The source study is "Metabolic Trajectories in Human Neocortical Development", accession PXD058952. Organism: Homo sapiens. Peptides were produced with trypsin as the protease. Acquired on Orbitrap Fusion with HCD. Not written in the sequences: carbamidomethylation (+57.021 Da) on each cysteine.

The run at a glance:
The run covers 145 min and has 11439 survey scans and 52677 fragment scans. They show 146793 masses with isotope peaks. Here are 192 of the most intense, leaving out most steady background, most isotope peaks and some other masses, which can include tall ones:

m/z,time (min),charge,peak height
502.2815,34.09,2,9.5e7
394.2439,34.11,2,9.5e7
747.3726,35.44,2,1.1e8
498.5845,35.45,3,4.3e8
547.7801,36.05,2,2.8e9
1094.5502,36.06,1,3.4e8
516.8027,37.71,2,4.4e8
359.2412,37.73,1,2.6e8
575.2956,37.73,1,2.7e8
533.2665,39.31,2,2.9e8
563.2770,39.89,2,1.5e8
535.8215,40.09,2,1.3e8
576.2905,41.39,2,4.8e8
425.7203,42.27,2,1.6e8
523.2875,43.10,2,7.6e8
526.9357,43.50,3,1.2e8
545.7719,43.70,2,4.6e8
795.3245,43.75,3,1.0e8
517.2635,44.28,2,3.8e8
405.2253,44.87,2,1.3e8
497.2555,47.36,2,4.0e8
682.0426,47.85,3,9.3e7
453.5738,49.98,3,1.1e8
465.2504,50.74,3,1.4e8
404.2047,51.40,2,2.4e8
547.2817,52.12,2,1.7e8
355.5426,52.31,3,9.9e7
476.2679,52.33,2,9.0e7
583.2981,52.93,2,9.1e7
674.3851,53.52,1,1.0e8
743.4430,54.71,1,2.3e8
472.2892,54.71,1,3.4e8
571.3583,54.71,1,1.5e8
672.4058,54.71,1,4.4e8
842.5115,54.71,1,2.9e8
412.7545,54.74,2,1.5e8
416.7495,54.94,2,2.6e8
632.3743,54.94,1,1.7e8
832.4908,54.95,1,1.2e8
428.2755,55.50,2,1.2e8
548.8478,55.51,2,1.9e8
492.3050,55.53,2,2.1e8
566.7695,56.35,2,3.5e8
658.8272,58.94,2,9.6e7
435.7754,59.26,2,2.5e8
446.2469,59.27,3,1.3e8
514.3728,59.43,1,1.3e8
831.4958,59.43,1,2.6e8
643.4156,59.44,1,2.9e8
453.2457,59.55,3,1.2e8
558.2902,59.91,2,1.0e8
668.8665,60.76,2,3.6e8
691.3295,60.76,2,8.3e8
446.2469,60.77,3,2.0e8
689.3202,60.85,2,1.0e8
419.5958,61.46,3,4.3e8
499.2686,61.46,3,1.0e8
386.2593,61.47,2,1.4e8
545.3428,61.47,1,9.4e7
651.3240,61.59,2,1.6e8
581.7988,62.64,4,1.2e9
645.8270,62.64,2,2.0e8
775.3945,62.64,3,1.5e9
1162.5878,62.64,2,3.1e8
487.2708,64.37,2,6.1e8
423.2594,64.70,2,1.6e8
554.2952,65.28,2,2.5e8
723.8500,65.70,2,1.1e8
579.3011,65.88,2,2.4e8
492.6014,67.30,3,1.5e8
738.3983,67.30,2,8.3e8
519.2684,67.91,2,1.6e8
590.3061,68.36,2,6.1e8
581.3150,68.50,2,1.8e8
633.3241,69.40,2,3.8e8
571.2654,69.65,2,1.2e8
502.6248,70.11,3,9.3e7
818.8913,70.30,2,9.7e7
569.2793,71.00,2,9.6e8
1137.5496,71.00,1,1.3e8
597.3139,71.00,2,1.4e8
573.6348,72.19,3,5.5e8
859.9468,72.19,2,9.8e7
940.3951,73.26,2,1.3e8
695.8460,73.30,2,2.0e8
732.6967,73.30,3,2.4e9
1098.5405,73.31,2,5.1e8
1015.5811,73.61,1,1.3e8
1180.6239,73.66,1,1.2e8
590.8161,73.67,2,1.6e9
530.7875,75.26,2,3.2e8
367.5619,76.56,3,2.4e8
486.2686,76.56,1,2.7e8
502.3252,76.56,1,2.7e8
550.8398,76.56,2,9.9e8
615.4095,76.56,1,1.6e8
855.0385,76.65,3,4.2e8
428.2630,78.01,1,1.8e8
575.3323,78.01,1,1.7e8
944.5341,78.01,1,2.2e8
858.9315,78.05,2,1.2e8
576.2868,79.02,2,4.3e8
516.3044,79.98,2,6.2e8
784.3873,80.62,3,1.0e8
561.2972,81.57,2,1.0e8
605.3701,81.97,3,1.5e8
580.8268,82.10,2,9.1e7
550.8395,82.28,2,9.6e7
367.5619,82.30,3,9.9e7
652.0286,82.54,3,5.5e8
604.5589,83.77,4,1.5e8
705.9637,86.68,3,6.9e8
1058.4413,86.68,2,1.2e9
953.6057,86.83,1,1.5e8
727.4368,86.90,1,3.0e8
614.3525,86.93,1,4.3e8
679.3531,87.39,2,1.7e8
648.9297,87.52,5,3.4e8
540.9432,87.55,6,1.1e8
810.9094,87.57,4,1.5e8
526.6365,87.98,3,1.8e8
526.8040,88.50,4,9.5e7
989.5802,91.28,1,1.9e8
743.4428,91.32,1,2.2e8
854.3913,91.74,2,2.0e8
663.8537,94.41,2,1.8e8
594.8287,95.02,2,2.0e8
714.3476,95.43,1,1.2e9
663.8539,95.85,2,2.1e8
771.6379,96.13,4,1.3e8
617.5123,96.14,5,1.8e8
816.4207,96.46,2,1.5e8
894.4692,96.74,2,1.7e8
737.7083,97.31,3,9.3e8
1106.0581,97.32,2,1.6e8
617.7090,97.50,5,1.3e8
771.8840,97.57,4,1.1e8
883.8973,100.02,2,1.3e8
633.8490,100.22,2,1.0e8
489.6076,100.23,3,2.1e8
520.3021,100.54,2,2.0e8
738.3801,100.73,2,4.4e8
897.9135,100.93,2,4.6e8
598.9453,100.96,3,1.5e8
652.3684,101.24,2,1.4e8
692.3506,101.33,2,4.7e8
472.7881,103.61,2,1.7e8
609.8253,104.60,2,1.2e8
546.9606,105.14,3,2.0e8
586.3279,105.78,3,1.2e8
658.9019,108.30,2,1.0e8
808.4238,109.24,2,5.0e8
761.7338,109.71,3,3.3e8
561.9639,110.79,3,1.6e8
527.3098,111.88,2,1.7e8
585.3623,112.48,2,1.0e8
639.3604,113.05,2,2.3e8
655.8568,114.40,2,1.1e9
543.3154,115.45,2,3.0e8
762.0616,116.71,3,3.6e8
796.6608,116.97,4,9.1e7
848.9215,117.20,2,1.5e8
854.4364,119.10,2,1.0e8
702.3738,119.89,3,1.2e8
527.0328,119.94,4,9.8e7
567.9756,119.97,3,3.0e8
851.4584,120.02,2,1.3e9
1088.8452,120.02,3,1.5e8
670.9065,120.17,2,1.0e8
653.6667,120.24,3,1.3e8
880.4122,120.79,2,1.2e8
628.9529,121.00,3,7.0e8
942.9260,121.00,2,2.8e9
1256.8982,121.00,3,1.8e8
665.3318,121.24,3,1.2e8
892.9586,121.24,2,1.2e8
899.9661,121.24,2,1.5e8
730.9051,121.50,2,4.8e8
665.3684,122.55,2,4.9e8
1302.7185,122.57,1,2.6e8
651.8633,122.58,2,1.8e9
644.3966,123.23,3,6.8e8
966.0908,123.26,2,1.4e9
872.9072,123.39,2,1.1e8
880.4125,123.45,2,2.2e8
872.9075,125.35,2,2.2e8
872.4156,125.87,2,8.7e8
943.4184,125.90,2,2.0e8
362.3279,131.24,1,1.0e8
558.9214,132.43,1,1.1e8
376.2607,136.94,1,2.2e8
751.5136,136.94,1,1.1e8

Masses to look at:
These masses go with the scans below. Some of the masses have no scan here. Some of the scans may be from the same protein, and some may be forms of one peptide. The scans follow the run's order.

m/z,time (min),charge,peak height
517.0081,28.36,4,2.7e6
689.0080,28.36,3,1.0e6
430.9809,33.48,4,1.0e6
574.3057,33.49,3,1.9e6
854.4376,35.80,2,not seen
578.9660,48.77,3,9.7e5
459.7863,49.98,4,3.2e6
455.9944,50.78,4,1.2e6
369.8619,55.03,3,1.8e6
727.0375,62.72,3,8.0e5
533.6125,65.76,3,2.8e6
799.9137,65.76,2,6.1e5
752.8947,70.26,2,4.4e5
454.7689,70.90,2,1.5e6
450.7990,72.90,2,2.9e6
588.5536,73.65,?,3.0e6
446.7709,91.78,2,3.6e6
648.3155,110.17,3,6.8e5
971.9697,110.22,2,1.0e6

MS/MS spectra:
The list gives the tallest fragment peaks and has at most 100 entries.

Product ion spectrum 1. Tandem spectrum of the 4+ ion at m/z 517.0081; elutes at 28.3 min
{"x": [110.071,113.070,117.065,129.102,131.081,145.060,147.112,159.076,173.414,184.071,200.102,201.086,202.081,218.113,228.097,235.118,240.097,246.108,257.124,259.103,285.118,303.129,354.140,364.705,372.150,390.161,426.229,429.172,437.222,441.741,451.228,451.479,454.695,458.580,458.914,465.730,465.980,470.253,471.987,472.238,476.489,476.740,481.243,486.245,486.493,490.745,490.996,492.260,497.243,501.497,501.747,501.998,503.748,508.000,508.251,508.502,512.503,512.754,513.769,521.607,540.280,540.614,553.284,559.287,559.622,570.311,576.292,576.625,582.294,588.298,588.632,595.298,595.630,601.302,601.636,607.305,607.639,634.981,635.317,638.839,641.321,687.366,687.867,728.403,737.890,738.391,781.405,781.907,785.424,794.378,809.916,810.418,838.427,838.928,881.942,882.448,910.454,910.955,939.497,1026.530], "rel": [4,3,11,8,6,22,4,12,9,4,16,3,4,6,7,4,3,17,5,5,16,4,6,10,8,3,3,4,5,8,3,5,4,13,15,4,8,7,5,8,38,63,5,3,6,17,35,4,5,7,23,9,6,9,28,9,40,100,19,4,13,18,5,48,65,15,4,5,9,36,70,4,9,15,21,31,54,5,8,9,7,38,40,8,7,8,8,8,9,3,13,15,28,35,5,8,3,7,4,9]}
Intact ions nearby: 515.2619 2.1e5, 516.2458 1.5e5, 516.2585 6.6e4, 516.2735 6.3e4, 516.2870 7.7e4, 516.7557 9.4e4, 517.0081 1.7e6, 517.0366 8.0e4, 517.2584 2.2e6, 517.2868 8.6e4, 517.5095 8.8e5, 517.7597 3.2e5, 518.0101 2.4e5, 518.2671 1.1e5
Likeliest peptide: SGTGSGGSTPHISGPGPGRPSSK
Reliability: confident, 99%
Not ruled out: none
Protein: BCL11 transcription factor A (BCL11A, Q9H165)
Assigned peaks: 110.07: Imm-H, 117.07: a2, 129.10: y1-H2O, 131.08: int. GT-CO, 145.06: b2, 147.11: y1, 159.08: int. GT, 184.07: int. GSG-H2O, 202.08: int. GSG, 218.11: a3, 228.10: b3-H2O, 235.12: int. PH, 246.11: b3, 259.10: int. GSGG, 285.12: b4-H2O, 303.13: b4, 364.71: y7(2+), 372.15: b5-H2O, 390.16: b5, 426.23: y13(3+), 429.17: b6-H2O, 441.74: y9(2+), 454.70: b11-H2O(2+), 458.58: y14(3+), 458.91: y14(3+) 13C, 470.25: y10(2+), 492.26: y15(3+), 512.50: parent-H2O(4+), 512.75: parent-NH3(4+), 513.77: y11(2+), 540.28: y17(3+), 540.61: y17(3+) 13C, 559.29: y18(3+), 559.62: y18(3+) 13C, 570.31: y12(2+), 582.29: int. PGRPSS, 588.30: y19(3+), 588.63: y19(3+) 13C, 607.31: y20(3+), 607.64: y20(3+) 13C, 638.84: y13(2+), 687.37: y14(2+), 687.87: y14(2+) 13C, 728.40: y7, 737.89: y15(2+), 738.39: y15(2+) 13C, 781.41: y16(2+), 781.91: y16(2+) 13C, 785.42: y8, 809.92: y17(2+), 810.42: y17(2+) 13C, 838.43: y18(2+), 838.93: y18(2+) 13C, 881.94: y19(2+), 882.45: y19(2+) 13C, 910.45: y20(2+), 910.96: y20(2+) 13C, 939.50: y10, 1026.53: y11

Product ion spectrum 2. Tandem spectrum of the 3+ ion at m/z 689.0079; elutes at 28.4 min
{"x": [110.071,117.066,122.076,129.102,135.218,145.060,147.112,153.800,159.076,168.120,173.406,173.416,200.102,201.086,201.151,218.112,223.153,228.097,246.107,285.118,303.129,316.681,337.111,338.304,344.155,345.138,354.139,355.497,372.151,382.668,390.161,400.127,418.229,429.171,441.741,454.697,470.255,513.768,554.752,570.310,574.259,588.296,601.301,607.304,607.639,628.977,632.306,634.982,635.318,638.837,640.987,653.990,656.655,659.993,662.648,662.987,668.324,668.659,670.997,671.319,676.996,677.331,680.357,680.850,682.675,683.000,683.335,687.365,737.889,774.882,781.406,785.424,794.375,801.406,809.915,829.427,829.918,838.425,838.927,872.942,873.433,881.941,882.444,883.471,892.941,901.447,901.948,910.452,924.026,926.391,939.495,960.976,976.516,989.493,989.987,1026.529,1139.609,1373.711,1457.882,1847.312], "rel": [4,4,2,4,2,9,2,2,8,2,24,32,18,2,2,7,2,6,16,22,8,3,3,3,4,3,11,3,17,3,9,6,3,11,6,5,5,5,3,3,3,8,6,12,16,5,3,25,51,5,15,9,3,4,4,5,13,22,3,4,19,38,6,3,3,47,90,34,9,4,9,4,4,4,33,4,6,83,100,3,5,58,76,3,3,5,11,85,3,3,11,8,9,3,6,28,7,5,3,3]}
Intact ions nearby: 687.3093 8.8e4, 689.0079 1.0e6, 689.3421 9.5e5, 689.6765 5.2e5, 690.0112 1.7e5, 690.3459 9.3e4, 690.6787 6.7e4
The same neutral mass as scan 1, in a different charge state and at about the same time. Recurring here: scan 1's y14(2+), y15(2+), y16(2+), y17(2+), y18(2+), y19(2+), y20(2+) and y20(3+).
Likeliest peptide: SGTGSGGSTPHISGPGPGRPSSK
Reliability: confident, 99%
Not ruled out: none
Protein: BCL11 transcription factor A (BCL11A, Q9H165)
Assigned peaks: 110.07: Imm-H, 117.07: a2, 129.10: y1-H2O, 145.06: b2, 147.11: y1, 159.08: int. GT, 218.11: a3, 228.10: b3-H2O, 246.11: b3, 285.12: b4-H2O, 303.13: b4, 372.15: b5-H2O, 390.16: b5, 418.23: y4, 429.17: b6-H2O, 441.74: y9(2+), 454.70: b11-H2O(2+), 470.26: y10(2+), 513.77: y11(2+), 554.75: b13-H2O(2+), 570.31: y12(2+), 607.30: y20(3+), 607.64: y20(3+) 13C, 638.84: y13(2+), 640.99: y21(3+), 659.99: y22(3+), 683.00: parent-H2O(3+), 683.34: parent-NH3(3+), 687.37: y14(2+), 737.89: y15(2+), 781.41: y16(2+), 785.42: y8, 801.41: y17-NH3(2+), 809.92: y17(2+), 829.43: y18-H2O(2+), 829.92: y18-NH3(2+), 838.43: y18(2+), 838.93: y18(2+) 13C, 872.94: y19-H2O(2+), 873.43: y19-NH3(2+), 881.94: y19(2+), 882.44: y19(2+) 13C, 901.45: y20-H2O(2+), 901.95: y20-H2O(2+) 13C, 910.45: y20(2+), 926.39: b11, 939.50: y10, 960.98: y21(2+), 989.49: y22(2+), 989.99: y22(2+) 13C, 1026.53: y11, 1139.61: y12, 1373.71: y14

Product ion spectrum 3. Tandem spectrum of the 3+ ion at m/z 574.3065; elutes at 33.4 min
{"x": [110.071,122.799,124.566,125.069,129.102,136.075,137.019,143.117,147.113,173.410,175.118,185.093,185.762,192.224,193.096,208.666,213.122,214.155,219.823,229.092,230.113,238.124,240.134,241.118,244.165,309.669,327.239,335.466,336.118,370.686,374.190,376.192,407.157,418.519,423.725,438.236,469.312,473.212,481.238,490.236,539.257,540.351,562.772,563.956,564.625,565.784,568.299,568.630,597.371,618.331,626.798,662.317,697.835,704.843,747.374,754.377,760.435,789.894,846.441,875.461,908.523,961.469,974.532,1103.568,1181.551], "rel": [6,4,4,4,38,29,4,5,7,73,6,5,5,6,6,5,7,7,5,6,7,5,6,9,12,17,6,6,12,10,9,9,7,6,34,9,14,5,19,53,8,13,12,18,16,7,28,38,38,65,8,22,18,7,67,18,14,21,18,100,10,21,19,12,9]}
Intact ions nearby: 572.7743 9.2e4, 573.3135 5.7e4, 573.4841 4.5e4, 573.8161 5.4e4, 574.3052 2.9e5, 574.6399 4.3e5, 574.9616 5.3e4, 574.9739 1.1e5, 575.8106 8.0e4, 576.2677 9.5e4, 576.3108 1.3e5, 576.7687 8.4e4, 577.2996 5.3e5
Likeliest peptide: K(me)ALAAAGYDVEKNNSR
Reliability: fairly confident, 90%
Not ruled out: none
Protein: Histone H1.3 (H1-3, P16402) (or a close relative)
Assigned peaks: 136.08: Imm-Y, 175.12: y1, 214.16: b2, 229.09: int. NN, 309.67: y5(2+), 327.24: b3, 336.12: int. GYD, 374.19: y6(2+), 376.19: y3, 407.16: int. AGYD, 423.73: y7(2+), 438.24: b9(2+), 469.31: b5, 473.21: y4-NH3, 481.24: y8(2+), 490.24: y4, 540.35: b6, 562.77: y9(2+), 568.30: parent-H2O(3+), 568.63: parent-NH3(3+), 597.37: b7, 618.33: y5, 626.80: y11(2+), 662.32: y12(2+), 697.84: y13(2+), 747.37: y6, 754.38: y14(2+), 760.44: b8, 789.89: y15(2+), 846.44: y7, 875.46: b9, 961.47: y8, 974.53: b10, 1103.57: b11, 1181.55: y10

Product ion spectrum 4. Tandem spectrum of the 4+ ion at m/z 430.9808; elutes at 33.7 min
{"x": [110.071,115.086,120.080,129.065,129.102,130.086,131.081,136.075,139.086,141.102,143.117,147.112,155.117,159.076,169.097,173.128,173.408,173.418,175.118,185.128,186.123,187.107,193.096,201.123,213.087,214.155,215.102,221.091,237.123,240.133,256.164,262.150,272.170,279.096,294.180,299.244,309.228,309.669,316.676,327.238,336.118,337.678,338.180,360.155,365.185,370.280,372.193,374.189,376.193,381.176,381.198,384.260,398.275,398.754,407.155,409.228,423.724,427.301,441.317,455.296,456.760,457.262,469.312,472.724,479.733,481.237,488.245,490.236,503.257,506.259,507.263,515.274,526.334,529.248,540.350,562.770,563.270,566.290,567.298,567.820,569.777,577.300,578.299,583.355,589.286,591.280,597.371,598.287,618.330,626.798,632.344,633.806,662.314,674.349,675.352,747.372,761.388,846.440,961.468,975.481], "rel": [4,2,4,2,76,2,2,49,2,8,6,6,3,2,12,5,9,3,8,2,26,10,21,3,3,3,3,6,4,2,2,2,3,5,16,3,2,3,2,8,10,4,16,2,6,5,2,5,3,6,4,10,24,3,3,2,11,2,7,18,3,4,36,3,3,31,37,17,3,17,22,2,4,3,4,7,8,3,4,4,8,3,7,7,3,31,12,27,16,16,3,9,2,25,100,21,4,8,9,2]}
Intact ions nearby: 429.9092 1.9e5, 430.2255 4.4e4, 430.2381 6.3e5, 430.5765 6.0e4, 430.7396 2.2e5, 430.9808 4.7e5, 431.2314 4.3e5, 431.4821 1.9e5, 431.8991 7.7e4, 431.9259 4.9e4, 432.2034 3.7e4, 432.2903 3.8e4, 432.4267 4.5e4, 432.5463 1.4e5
Likeliest peptide: no confident match

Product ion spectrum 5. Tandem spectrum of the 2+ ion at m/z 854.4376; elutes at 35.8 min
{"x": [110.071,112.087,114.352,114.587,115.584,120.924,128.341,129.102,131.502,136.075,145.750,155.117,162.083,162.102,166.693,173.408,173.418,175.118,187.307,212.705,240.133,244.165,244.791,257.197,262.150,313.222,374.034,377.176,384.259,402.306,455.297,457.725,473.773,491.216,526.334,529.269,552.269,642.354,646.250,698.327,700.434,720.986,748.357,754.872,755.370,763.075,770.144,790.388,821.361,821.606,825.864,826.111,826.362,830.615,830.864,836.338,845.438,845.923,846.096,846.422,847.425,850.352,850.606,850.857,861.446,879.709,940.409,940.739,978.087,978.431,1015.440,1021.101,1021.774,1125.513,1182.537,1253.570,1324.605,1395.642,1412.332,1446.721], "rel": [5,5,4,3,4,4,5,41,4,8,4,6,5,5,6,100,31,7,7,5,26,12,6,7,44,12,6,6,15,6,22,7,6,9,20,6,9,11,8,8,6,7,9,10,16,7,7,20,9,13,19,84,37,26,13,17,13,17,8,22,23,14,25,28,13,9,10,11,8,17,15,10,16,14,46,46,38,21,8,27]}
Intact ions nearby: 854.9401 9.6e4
Likeliest peptide: KALAAAGYDVEKNN(deam)SR
Reliability: confident, 99%
Not ruled out: none
Protein: Histone H1.3 (H1-3, P16402) (or a close relative)
Assigned peaks: 112.09: Imm-R-NH3, 136.08: Imm-Y, 175.12: y1, 262.15: y2, 313.22: b3, 377.18: y3, 384.26: b4, 455.30: b5, 491.22: y4, 526.33: b6, 698.33: y13(2+), 748.36: y6, 754.87: y14(2+), 755.37: y14(2+) 13C, 790.39: y15(2+), 845.92: parent-NH3(2+), 846.42: parent-NH3(2+) 13C, 847.43: y7, 861.45: b9, 1125.51: y9, 1182.54: y10, 1253.57: y11, 1324.61: y12, 1395.64: y13, 1446.72: b14

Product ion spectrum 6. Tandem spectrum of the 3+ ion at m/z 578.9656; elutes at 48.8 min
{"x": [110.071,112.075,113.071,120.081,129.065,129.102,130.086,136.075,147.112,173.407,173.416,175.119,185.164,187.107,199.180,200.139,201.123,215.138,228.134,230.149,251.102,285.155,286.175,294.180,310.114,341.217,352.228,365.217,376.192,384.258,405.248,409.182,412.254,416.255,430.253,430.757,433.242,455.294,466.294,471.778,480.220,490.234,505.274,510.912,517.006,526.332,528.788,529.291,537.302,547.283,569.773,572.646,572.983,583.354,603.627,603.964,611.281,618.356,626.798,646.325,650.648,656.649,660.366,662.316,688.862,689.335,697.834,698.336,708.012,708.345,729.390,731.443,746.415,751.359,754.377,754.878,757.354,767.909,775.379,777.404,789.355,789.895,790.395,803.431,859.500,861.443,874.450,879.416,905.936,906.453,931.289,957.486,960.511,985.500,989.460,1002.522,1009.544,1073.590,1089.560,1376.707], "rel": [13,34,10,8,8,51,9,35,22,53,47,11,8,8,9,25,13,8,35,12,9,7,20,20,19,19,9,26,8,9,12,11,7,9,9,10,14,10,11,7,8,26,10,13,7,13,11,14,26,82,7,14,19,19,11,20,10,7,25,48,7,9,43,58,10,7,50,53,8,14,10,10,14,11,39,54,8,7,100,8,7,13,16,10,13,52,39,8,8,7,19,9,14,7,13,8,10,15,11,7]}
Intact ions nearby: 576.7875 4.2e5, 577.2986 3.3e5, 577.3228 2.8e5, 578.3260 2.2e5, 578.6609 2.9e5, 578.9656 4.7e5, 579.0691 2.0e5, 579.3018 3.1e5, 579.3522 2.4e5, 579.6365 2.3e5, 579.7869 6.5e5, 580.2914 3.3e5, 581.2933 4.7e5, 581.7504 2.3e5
Compared with scan 3, the neutral mass is about 13.98 Da heavier. Recurring here: scan 3's y1, y3 and y4.
Likeliest peptide: KALAAAGYDVEK(fo)NNSR
Reliability: fairly confident, 90%
Not ruled out: none
Protein: Histone H1.3 (H1-3, P16402) (or a close relative)
Assigned peaks: 136.08: Imm-Y, 175.12: y1, 200.14: b2, 376.19: y3, 384.26: b4, 455.29: b5, 490.23: y4, 526.33: b6, 583.35: b7, 646.33: y5, 729.39: b8-NH3, 746.42: b8, 757.35: y6-H2O, 861.44: b9, 960.51: b10, 989.46: y8, 1089.56: b11

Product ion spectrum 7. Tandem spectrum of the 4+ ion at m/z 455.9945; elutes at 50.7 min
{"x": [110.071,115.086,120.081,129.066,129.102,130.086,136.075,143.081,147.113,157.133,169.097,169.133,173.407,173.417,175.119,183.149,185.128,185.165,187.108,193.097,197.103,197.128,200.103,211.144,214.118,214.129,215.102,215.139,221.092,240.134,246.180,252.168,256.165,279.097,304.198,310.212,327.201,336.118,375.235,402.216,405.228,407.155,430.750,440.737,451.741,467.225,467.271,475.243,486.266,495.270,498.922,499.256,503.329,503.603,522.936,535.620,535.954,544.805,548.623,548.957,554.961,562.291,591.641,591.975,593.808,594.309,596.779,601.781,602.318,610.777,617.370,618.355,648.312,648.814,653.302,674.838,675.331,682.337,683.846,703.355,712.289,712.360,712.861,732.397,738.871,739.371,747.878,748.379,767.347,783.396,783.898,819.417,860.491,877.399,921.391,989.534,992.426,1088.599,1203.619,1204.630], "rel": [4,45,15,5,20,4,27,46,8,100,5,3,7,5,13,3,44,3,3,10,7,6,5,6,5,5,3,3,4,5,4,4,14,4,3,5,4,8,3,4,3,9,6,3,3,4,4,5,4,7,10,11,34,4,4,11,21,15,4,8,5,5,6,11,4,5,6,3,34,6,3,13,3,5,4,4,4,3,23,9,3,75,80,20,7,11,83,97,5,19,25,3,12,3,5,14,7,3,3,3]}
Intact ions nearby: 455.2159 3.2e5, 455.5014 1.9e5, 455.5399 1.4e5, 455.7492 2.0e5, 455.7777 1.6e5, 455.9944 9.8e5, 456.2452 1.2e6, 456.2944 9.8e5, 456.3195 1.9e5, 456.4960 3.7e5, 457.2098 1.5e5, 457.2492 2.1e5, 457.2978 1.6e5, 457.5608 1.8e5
Likeliest peptide: ALAAAGYDVEKNN(deam)SRIK
Reliability: fairly confident, 90%
Not ruled out: ALAAAGYDVEKN(deam)NSRIK - doubtful, 10%
Protein: Histone H1.3 (H1-3, P16402) (or a close relative)
Assigned peaks (first sequence): 115.09: int. AA-CO, 129.07: int. AG, 129.10: y1-H2O, 130.09: y1-NH3, 136.08: Imm-Y, 143.08: int. AA, 147.11: y1, 157.13: a2, 185.13: b2, 187.11: int. DV-CO, 193.10: int. GY-CO, 200.10: int. AAG, 214.12: int. AAA, 215.10: int. DV, 221.09: int. GY, 252.17: y4(2+), 256.17: b3, 279.10: int. YD, 327.20: b4, 336.12: int. GYD, 407.16: int. AGYD, 430.75: y7(2+), 475.24: y12(3+), 486.27: y8-H2O(2+), 495.27: y8(2+), 498.92: y13(3+), 499.26: y13(3+) 13C, 503.33: y4, 544.81: y9(2+), 593.81: y10-NH3(2+), 594.31: y10-NH3(2+) 13C, 602.32: y10(2+), 618.36: y5, 674.84: y11-H2O(2+), 675.33: y11-NH3(2+), 683.85: y11(2+), 703.36: y12-H2O(2+), 712.36: y12(2+), 712.86: y12(2+) 13C, 732.40: y6, 738.87: y13-H2O(2+), 739.37: y13-NH3(2+), 747.88: y13(2+), 748.38: y13(2+) 13C, 783.40: y14(2+), 783.90: y14(2+) 13C, 860.49: y7, 989.53: y8, 1088.60: y9

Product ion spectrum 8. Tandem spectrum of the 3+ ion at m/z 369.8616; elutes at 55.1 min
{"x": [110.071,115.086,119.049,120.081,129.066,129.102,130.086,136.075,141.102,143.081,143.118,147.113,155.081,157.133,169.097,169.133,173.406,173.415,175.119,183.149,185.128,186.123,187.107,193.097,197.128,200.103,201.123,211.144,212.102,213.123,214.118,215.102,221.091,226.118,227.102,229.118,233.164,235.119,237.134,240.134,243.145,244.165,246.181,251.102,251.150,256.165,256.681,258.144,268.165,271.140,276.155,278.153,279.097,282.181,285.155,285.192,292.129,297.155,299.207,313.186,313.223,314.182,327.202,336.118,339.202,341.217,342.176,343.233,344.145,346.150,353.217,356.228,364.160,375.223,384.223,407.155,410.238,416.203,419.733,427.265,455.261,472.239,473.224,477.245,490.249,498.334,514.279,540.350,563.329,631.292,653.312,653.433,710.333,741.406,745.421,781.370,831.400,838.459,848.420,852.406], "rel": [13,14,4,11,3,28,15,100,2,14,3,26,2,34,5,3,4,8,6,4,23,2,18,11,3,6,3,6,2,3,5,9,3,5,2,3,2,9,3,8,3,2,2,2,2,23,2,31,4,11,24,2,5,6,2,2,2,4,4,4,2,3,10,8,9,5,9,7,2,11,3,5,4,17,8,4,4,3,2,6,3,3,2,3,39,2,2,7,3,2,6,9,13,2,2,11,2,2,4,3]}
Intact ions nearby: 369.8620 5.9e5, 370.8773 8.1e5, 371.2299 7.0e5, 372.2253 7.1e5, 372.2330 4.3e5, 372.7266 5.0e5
Compared with scan 7, this peptide measures about 713.39 Da lighter. The peaks in common include scan 7's b2, b3, b4 and y1. Moved by the same mass: scan 7's y8 to 276.16 (y2 here), y9 to 375.22 (y3 here).
Likeliest peptide: ALAAAGYDVEK
Reliability: confident, 99%
Not ruled out: none
Protein: Histone H1.3 (H1-3, P16402) (or a close relative)
Assigned peaks: 115.09: int. AA-CO, 129.07: int. AG, 129.10: y1-H2O, 130.09: y1-NH3, 136.08: Imm-Y, 143.08: int. AA, 147.11: y1, 157.13: a2, 185.13: b2, 187.11: int. DV-CO, 193.10: int. GY-CO, 200.10: int. AAG, 201.12: int. VE-CO, 214.12: int. AAA, 215.10: int. DV, 221.09: int. GY, 229.12: int. VE, 251.10: int. YD-CO, 256.17: b3, 258.14: y2-H2O, 271.14: int. AAAG, 276.16: y2, 279.10: int. YD, 292.13: int. AGY, 299.21: a4, 327.20: b4, 336.12: int. GYD, 344.15: int. DVE, 375.22: y3, 407.16: int. AGYD, 427.27: a6, 455.26: b6, 472.24: y4-H2O, 473.22: y4-NH3, 490.25: y4, 653.31: y5, 710.33: y6, 781.37: y7, 852.41: y8

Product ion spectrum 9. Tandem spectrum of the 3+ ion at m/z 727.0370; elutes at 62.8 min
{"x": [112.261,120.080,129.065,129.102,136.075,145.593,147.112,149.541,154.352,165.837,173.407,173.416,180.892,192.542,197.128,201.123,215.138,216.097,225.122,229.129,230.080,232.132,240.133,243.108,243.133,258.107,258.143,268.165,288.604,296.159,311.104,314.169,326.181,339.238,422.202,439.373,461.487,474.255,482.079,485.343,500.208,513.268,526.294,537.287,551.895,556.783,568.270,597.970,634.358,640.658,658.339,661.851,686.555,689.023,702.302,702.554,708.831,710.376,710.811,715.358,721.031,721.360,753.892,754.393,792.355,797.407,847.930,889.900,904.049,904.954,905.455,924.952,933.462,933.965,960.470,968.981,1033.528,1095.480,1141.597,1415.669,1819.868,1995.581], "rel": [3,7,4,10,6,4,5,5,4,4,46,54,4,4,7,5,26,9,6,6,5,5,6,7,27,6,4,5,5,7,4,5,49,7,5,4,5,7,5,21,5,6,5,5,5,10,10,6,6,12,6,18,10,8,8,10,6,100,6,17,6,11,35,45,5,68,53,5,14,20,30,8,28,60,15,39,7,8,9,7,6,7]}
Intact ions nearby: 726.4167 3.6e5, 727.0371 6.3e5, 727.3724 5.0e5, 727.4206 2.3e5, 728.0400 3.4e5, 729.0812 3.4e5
Likeliest peptide: ELAGNTSSPPLSPGRPSPMQR
Reliability: confident, 99%
Not ruled out: none
Protein: BCL11 transcription factor A (BCL11A, Q9H165)
Assigned peaks: 129.07: int. AG, 201.12: int. LS, 215.14: a2, 216.10: int. NT, 225.12: b2-H2O, 243.11: int. AGN, 243.13: b2, 296.16: b3-H2O, 314.17: b3, 513.27: y9(2+), 556.78: y10(2+), 568.27: b6-H2O, 661.85: y12(2+), 710.38: y13(2+), 715.36: y6, 721.03: parent-H2O(3+), 721.36: parent-NH3(3+), 753.89: y14(2+), 754.39: y14(2+) 13C, 797.41: y15(2+), 847.93: y16(2+), 904.95: y17(2+), 905.46: y17(2+) 13C, 924.95: y18-NH3(2+), 933.46: y18(2+), 933.97: y18(2+) 13C, 960.47: y19-NH3(2+), 968.98: y19(2+)

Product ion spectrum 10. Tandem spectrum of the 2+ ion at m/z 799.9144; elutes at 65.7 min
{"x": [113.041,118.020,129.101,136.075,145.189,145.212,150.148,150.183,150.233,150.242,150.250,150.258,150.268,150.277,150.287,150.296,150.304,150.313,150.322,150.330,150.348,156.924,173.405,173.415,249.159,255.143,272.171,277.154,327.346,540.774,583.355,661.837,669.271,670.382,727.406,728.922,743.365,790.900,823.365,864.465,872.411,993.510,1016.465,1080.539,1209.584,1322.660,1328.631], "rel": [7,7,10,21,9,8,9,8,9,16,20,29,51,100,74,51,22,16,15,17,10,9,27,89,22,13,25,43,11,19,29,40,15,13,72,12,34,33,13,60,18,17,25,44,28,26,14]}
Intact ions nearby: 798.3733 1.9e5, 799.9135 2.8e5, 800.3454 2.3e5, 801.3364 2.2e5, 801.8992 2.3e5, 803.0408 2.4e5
Likeliest peptide: IYLESEHGSPLTPR
Reliability: confident, 99%
Not ruled out: none
Protein: BCL11 transcription factor A (BCL11A, Q9H165)
Assigned peaks: 136.08: Imm-Y, 249.16: a2, 255.14: y2-NH3, 272.17: y2, 277.15: b2, 540.77: y10(2+), 583.36: y5, 661.84: y12(2+), 670.38: y6, 727.41: y7, 743.37: y13(2+), 790.90: parent-H2O(2+), 864.47: y8, 872.41: b7, 993.51: y9, 1016.47: b9, 1080.54: y10, 1209.58: y11, 1322.66: y12

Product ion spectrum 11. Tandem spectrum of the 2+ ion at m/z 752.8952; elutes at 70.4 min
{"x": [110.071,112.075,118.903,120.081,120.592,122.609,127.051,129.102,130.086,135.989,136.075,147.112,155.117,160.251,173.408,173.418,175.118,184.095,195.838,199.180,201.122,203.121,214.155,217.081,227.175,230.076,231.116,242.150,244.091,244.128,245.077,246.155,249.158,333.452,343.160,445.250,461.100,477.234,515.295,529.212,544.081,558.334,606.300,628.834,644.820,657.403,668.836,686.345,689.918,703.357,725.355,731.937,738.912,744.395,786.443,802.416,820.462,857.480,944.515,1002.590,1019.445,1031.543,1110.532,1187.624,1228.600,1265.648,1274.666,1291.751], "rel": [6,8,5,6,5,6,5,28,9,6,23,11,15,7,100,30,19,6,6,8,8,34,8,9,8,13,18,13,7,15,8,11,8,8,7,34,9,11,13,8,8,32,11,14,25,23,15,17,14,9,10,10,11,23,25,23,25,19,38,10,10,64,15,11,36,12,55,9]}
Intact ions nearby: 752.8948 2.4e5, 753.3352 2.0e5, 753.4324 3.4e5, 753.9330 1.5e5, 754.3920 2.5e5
Likeliest peptide: VMSK(fo)SSAEVIAQAR
Reliability: fairly confident, 90%
Not ruled out: none
Protein: Dihydropyrimidinase-related protein 2 (DPYSL2, Q16555)
Assigned peaks: 175.12: y1, 203.12: a2, 231.12: b2, 246.16: y2, 445.25: y4, 558.33: y5, 628.83: y12-H2O(2+), 657.40: y6, 703.36: y13(2+), 786.44: y7, 857.48: y8, 944.52: y9, 1031.54: y10, 1187.62: y11, 1274.67: y12

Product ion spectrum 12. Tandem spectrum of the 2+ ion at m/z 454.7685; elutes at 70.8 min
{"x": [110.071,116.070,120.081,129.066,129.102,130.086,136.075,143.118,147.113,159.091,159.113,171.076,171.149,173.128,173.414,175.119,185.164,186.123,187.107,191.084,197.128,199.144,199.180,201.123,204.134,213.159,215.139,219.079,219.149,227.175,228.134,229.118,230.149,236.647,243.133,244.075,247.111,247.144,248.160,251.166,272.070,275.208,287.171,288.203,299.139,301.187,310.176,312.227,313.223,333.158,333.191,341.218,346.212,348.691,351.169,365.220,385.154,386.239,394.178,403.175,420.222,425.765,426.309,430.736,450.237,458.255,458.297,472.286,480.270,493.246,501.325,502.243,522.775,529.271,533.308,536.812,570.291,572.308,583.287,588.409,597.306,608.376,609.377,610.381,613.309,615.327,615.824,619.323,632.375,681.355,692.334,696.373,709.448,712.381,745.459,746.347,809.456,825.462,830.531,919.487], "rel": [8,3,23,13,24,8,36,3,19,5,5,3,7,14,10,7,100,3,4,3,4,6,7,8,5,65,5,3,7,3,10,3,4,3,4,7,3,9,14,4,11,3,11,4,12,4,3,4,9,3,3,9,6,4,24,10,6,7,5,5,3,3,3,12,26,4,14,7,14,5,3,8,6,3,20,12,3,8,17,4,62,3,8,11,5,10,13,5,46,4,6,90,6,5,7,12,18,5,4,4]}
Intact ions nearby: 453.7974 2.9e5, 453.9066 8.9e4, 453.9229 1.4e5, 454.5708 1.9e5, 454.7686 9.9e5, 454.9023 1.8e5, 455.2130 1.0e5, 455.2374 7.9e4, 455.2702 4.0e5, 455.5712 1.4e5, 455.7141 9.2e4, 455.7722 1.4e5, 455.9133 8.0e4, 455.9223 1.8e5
Likeliest peptide: VLVFVM(ox)GK
Reliability: confident, 99%
Not ruled out: none
Protein: Profilin-2 (PFN2, P35080)
Assigned peaks: 120.08: Imm-F, 129.10: y1-H2O, 130.09: y1-NH3, 147.11: y1, 185.16: a2, 186.12: y2-H2O, 187.11: y2-NH3, 204.13: y2, 213.16: b2, 219.15: int. VF-CO, 247.11: int. VM(ox), 247.14: int. VF, 287.17: y3-CH4SO, 312.23: b3, 333.16: y3-H2O, 346.21: int. VFV, 348.69: y6(2+), 351.17: y3, 386.24: y4-CH4SO, 394.18: int. FVM(ox), 450.24: y4, 493.25: int. VFVM(ox), 533.31: y5-CH4SO, 597.31: y5, 632.38: y6-CH4SO, 696.37: y6, 745.46: y7-CH4SO, 809.46: y7

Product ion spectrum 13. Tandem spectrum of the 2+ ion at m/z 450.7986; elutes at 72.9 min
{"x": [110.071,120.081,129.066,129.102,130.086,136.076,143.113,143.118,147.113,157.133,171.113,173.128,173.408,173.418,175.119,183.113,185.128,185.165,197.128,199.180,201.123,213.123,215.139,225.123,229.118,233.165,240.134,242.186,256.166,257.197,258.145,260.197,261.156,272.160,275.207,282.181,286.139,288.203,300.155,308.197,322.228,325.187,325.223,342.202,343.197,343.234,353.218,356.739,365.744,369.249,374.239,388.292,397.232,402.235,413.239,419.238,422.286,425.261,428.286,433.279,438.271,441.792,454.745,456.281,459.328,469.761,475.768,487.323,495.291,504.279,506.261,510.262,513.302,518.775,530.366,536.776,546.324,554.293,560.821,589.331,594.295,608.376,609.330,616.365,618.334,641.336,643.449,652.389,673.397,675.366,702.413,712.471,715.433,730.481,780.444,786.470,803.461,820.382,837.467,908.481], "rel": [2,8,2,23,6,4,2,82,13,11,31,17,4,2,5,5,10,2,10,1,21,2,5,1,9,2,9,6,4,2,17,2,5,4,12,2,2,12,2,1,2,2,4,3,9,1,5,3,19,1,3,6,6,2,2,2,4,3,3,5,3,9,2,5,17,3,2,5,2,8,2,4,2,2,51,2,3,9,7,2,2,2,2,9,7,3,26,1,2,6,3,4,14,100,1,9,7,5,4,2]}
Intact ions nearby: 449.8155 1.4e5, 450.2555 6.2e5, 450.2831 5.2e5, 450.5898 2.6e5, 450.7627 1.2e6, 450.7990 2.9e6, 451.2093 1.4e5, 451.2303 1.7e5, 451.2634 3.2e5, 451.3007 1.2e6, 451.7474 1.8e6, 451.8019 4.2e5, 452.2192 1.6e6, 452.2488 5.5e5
Likeliest peptide: KEALAKIK
Reliability: tentative, 45%
Not ruled out: DVKVALKK - doubtful, 25%
Assigned peaks (first sequence): 129.10: y1-H2O, 130.09: y1-NH3, 147.11: y1, 213.12: b4-NH3(2+), 240.13: b2-H2O, 242.19: y2-H2O, 258.15: b2, 260.20: y2, 322.23: y6(2+), 388.29: y3, 441.79: parent-H2O(2+), 459.33: y4, 495.29: b5-H2O, 513.30: b5, 643.45: y6

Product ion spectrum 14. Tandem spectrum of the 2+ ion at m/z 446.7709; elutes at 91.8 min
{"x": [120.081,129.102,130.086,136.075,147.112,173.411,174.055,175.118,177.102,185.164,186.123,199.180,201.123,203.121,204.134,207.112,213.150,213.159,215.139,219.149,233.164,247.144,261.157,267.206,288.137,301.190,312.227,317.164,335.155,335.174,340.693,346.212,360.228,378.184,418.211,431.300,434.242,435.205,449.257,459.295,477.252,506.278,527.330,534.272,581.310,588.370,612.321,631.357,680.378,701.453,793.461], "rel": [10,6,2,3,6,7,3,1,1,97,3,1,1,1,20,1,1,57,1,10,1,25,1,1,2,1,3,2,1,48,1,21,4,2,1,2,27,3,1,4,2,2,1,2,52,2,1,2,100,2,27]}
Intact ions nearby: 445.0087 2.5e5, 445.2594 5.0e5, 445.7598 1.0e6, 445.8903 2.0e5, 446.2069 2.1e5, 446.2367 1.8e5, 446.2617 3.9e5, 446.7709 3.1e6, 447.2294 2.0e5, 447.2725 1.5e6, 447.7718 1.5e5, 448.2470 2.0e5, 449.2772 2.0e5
Against scan 12, this peptide measures about 16.00 Da lighter. The peaks in common include that scan's b2, b3, y1 and y2. Shifted by that mass, divided by the ion's charge: scan 12's y3 to 335.17, y4 to 434.24, y5 to 581.31, y6 to 680.38, y6(2+) to 340.69.
Likeliest peptide: VLVFVMGK
Reliability: confident, 99%
Not ruled out: none
Protein: Profilin-2 (PFN2, P35080)
Assigned peaks: 120.08: Imm-F, 129.10: y1-H2O, 130.09: y1-NH3, 147.11: y1, 185.16: a2, 186.12: y2-H2O, 204.13: y2, 213.16: b2, 219.15: int. VF-CO, 247.14: int. VF, 288.14: int. VMG, 312.23: b3, 317.16: y3-H2O, 335.17: y3, 340.69: y6(2+), 346.21: int. VFV, 360.23: int. LVF, 378.18: int. FVM, 431.30: a4, 434.24: y4, 435.21: int. FVMG, 459.30: b4, 477.25: int. VFVM, 581.31: y5, 680.38: y6, 793.46: y7

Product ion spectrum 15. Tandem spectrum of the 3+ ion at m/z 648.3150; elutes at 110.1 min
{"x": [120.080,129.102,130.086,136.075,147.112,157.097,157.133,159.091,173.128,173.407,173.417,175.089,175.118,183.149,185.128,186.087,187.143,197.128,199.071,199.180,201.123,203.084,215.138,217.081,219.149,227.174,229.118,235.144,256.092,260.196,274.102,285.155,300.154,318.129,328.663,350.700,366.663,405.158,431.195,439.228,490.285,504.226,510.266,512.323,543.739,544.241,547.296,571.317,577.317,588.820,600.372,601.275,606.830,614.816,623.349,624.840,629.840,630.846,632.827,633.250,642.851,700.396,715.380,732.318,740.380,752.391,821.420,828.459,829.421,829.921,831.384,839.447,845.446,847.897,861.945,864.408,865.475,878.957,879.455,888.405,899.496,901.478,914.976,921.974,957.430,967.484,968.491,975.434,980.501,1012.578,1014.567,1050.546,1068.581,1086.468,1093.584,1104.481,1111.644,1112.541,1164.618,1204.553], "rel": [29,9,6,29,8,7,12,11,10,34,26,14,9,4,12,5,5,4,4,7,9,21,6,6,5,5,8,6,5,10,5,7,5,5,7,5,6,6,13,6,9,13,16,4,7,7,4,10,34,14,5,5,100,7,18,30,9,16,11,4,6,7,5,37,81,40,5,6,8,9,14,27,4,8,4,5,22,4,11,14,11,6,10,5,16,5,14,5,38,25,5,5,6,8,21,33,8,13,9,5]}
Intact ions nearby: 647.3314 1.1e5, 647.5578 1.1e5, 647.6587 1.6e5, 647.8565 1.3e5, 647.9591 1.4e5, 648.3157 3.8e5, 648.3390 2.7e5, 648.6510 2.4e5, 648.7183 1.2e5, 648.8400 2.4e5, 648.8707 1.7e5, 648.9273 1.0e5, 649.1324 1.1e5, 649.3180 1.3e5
Likeliest peptide: VPFCPMVGSEVYSTEIK
Reliability: fairly confident, 95%
Not ruled out: PVFCPMVGSEVYSTEIK - doubtful, 5%
Protein: RuvB-like 1 (RUVBL1, Q9Y265)
Assigned peaks (first sequence): 120.08: Imm-F, 129.10: y1-H2O, 130.09: y1-NH3, 136.08: Imm-Y, 147.11: y1, 197.13: b2, 256.09: int. GSE-H2O, 260.20: y2, 274.10: int. GSE, 318.13: int. STE, 405.16: int. PFC, 490.29: y4, 504.23: b4, 577.32: y5, 601.28: b5, 633.25: int. PFCPM, 732.32: b6, 740.38: y6, 831.38: b7, 839.45: y7, 888.41: b8, 957.43: b9-H2O, 968.49: y8, 975.43: b9, 1086.47: b10-H2O, 1104.48: b10, 1112.54: y10
Probably mixed in: MALDIEIATYR [z=2] - 175.12: y1, 203.08: b2, 431.20: b4, 439.23: y3, 510.27: y4, 623.35: y5, 752.39: y6, 865.48: y7, 980.50: y8, 1093.58: y9, 1164.62: y10

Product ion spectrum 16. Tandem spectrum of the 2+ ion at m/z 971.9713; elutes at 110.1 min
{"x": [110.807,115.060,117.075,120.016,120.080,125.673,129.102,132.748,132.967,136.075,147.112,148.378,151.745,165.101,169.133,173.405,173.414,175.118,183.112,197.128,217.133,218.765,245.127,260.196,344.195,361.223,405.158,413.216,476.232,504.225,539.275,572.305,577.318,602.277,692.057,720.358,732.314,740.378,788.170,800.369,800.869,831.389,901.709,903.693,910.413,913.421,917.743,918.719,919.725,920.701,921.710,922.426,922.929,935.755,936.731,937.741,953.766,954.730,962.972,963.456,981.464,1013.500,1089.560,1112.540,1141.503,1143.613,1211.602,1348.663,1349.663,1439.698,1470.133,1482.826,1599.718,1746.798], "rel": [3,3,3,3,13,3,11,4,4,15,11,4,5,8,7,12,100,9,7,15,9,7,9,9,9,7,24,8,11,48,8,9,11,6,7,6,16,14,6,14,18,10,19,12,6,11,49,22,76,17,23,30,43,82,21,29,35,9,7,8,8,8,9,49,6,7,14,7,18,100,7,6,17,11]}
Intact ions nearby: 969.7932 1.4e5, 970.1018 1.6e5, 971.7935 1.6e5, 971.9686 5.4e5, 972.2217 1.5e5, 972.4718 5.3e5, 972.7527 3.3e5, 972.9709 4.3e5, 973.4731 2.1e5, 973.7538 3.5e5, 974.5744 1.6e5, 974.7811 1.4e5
The same neutral mass as scan 15, in a different charge state and at about the same time. The peaks in common include scan 15's b4, b6, b7, y1, y2, y5, y6 and y10.
Likeliest peptide: VPFCPMVGSEVYSTEIK
Reliability: confident, 99%
Not ruled out: none
Protein: RuvB-like 1 (RUVBL1, Q9Y265)
Assigned peaks: 120.08: Imm-F, 129.10: y1-H2O, 136.08: Imm-Y, 147.11: y1, 169.13: a2, 197.13: b2, 260.20: y2, 344.20: b3, 405.16: int. PFC, 476.23: y8-NH3(2+), 504.23: b4, 577.32: y5, 720.36: y13(2+), 732.31: b6, 740.38: y6, 800.37: y14(2+), 800.87: y14(2+) 13C, 831.39: b7, 913.42: y16-H2O(2+), 922.43: y16(2+), 922.93: y16(2+) 13C, 963.46: parent-NH3(2+), 1112.54: y10, 1211.60: y11, 1439.70: y13, 1599.72: y14, 1746.80: y15

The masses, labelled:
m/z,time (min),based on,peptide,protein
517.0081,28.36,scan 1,SGTGSGGSTPHISGPGPGRPSSK,BCL11A
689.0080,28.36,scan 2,SGTGSGGSTPHISGPGPGRPSSK,BCL11A
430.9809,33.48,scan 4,no label,-
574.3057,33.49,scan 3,K(me)ALAAAGYDVEKNNSR,H1-3 (or a close relative)
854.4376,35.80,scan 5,KALAAAGYDVEKNN(deam)SR,H1-3 (or a close relative)
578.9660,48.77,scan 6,KALAAAGYDVEK(fo)NNSR,H1-3 (or a close relative)
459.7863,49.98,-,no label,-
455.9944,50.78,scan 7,ALAAAGYDVEKNN(deam)SRIK (site uncertain),H1-3 (or a close relative)
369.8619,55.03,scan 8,ALAAAGYDVEK,H1-3 (or a close relative)
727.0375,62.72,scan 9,ELAGNTSSPPLSPGRPSPMQR,BCL11A
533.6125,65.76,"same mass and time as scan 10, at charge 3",IYLESEHGSPLTPR,BCL11A
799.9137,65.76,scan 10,IYLESEHGSPLTPR,BCL11A
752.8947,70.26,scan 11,VMSK(fo)SSAEVIAQAR,DPYSL2
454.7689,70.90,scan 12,VLVFVM(ox)GK,PFN2
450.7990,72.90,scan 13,KEALAKIK (only a guess),-
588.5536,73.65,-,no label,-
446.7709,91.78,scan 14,VLVFVMGK,PFN2
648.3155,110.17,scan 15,VPFCPMVGSEVYSTEIK,RUVBL1
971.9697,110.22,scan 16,VPFCPMVGSEVYSTEIK,RUVBL1

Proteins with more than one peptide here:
- Scans 1, 2, 9 and 10: 3 peptides of BCL11 transcription factor A (BCL11A, Q9H165). These scans cover residues 197-210, 321-341 and 714-736 of its 835 residues.
- Scans 3, 5, 6, 7 and 8: 3 peptides of Histone H1.3 (H1-3, P16402). These scans cover residues 65-82 of its 221 residues. Each could also come from a close relative.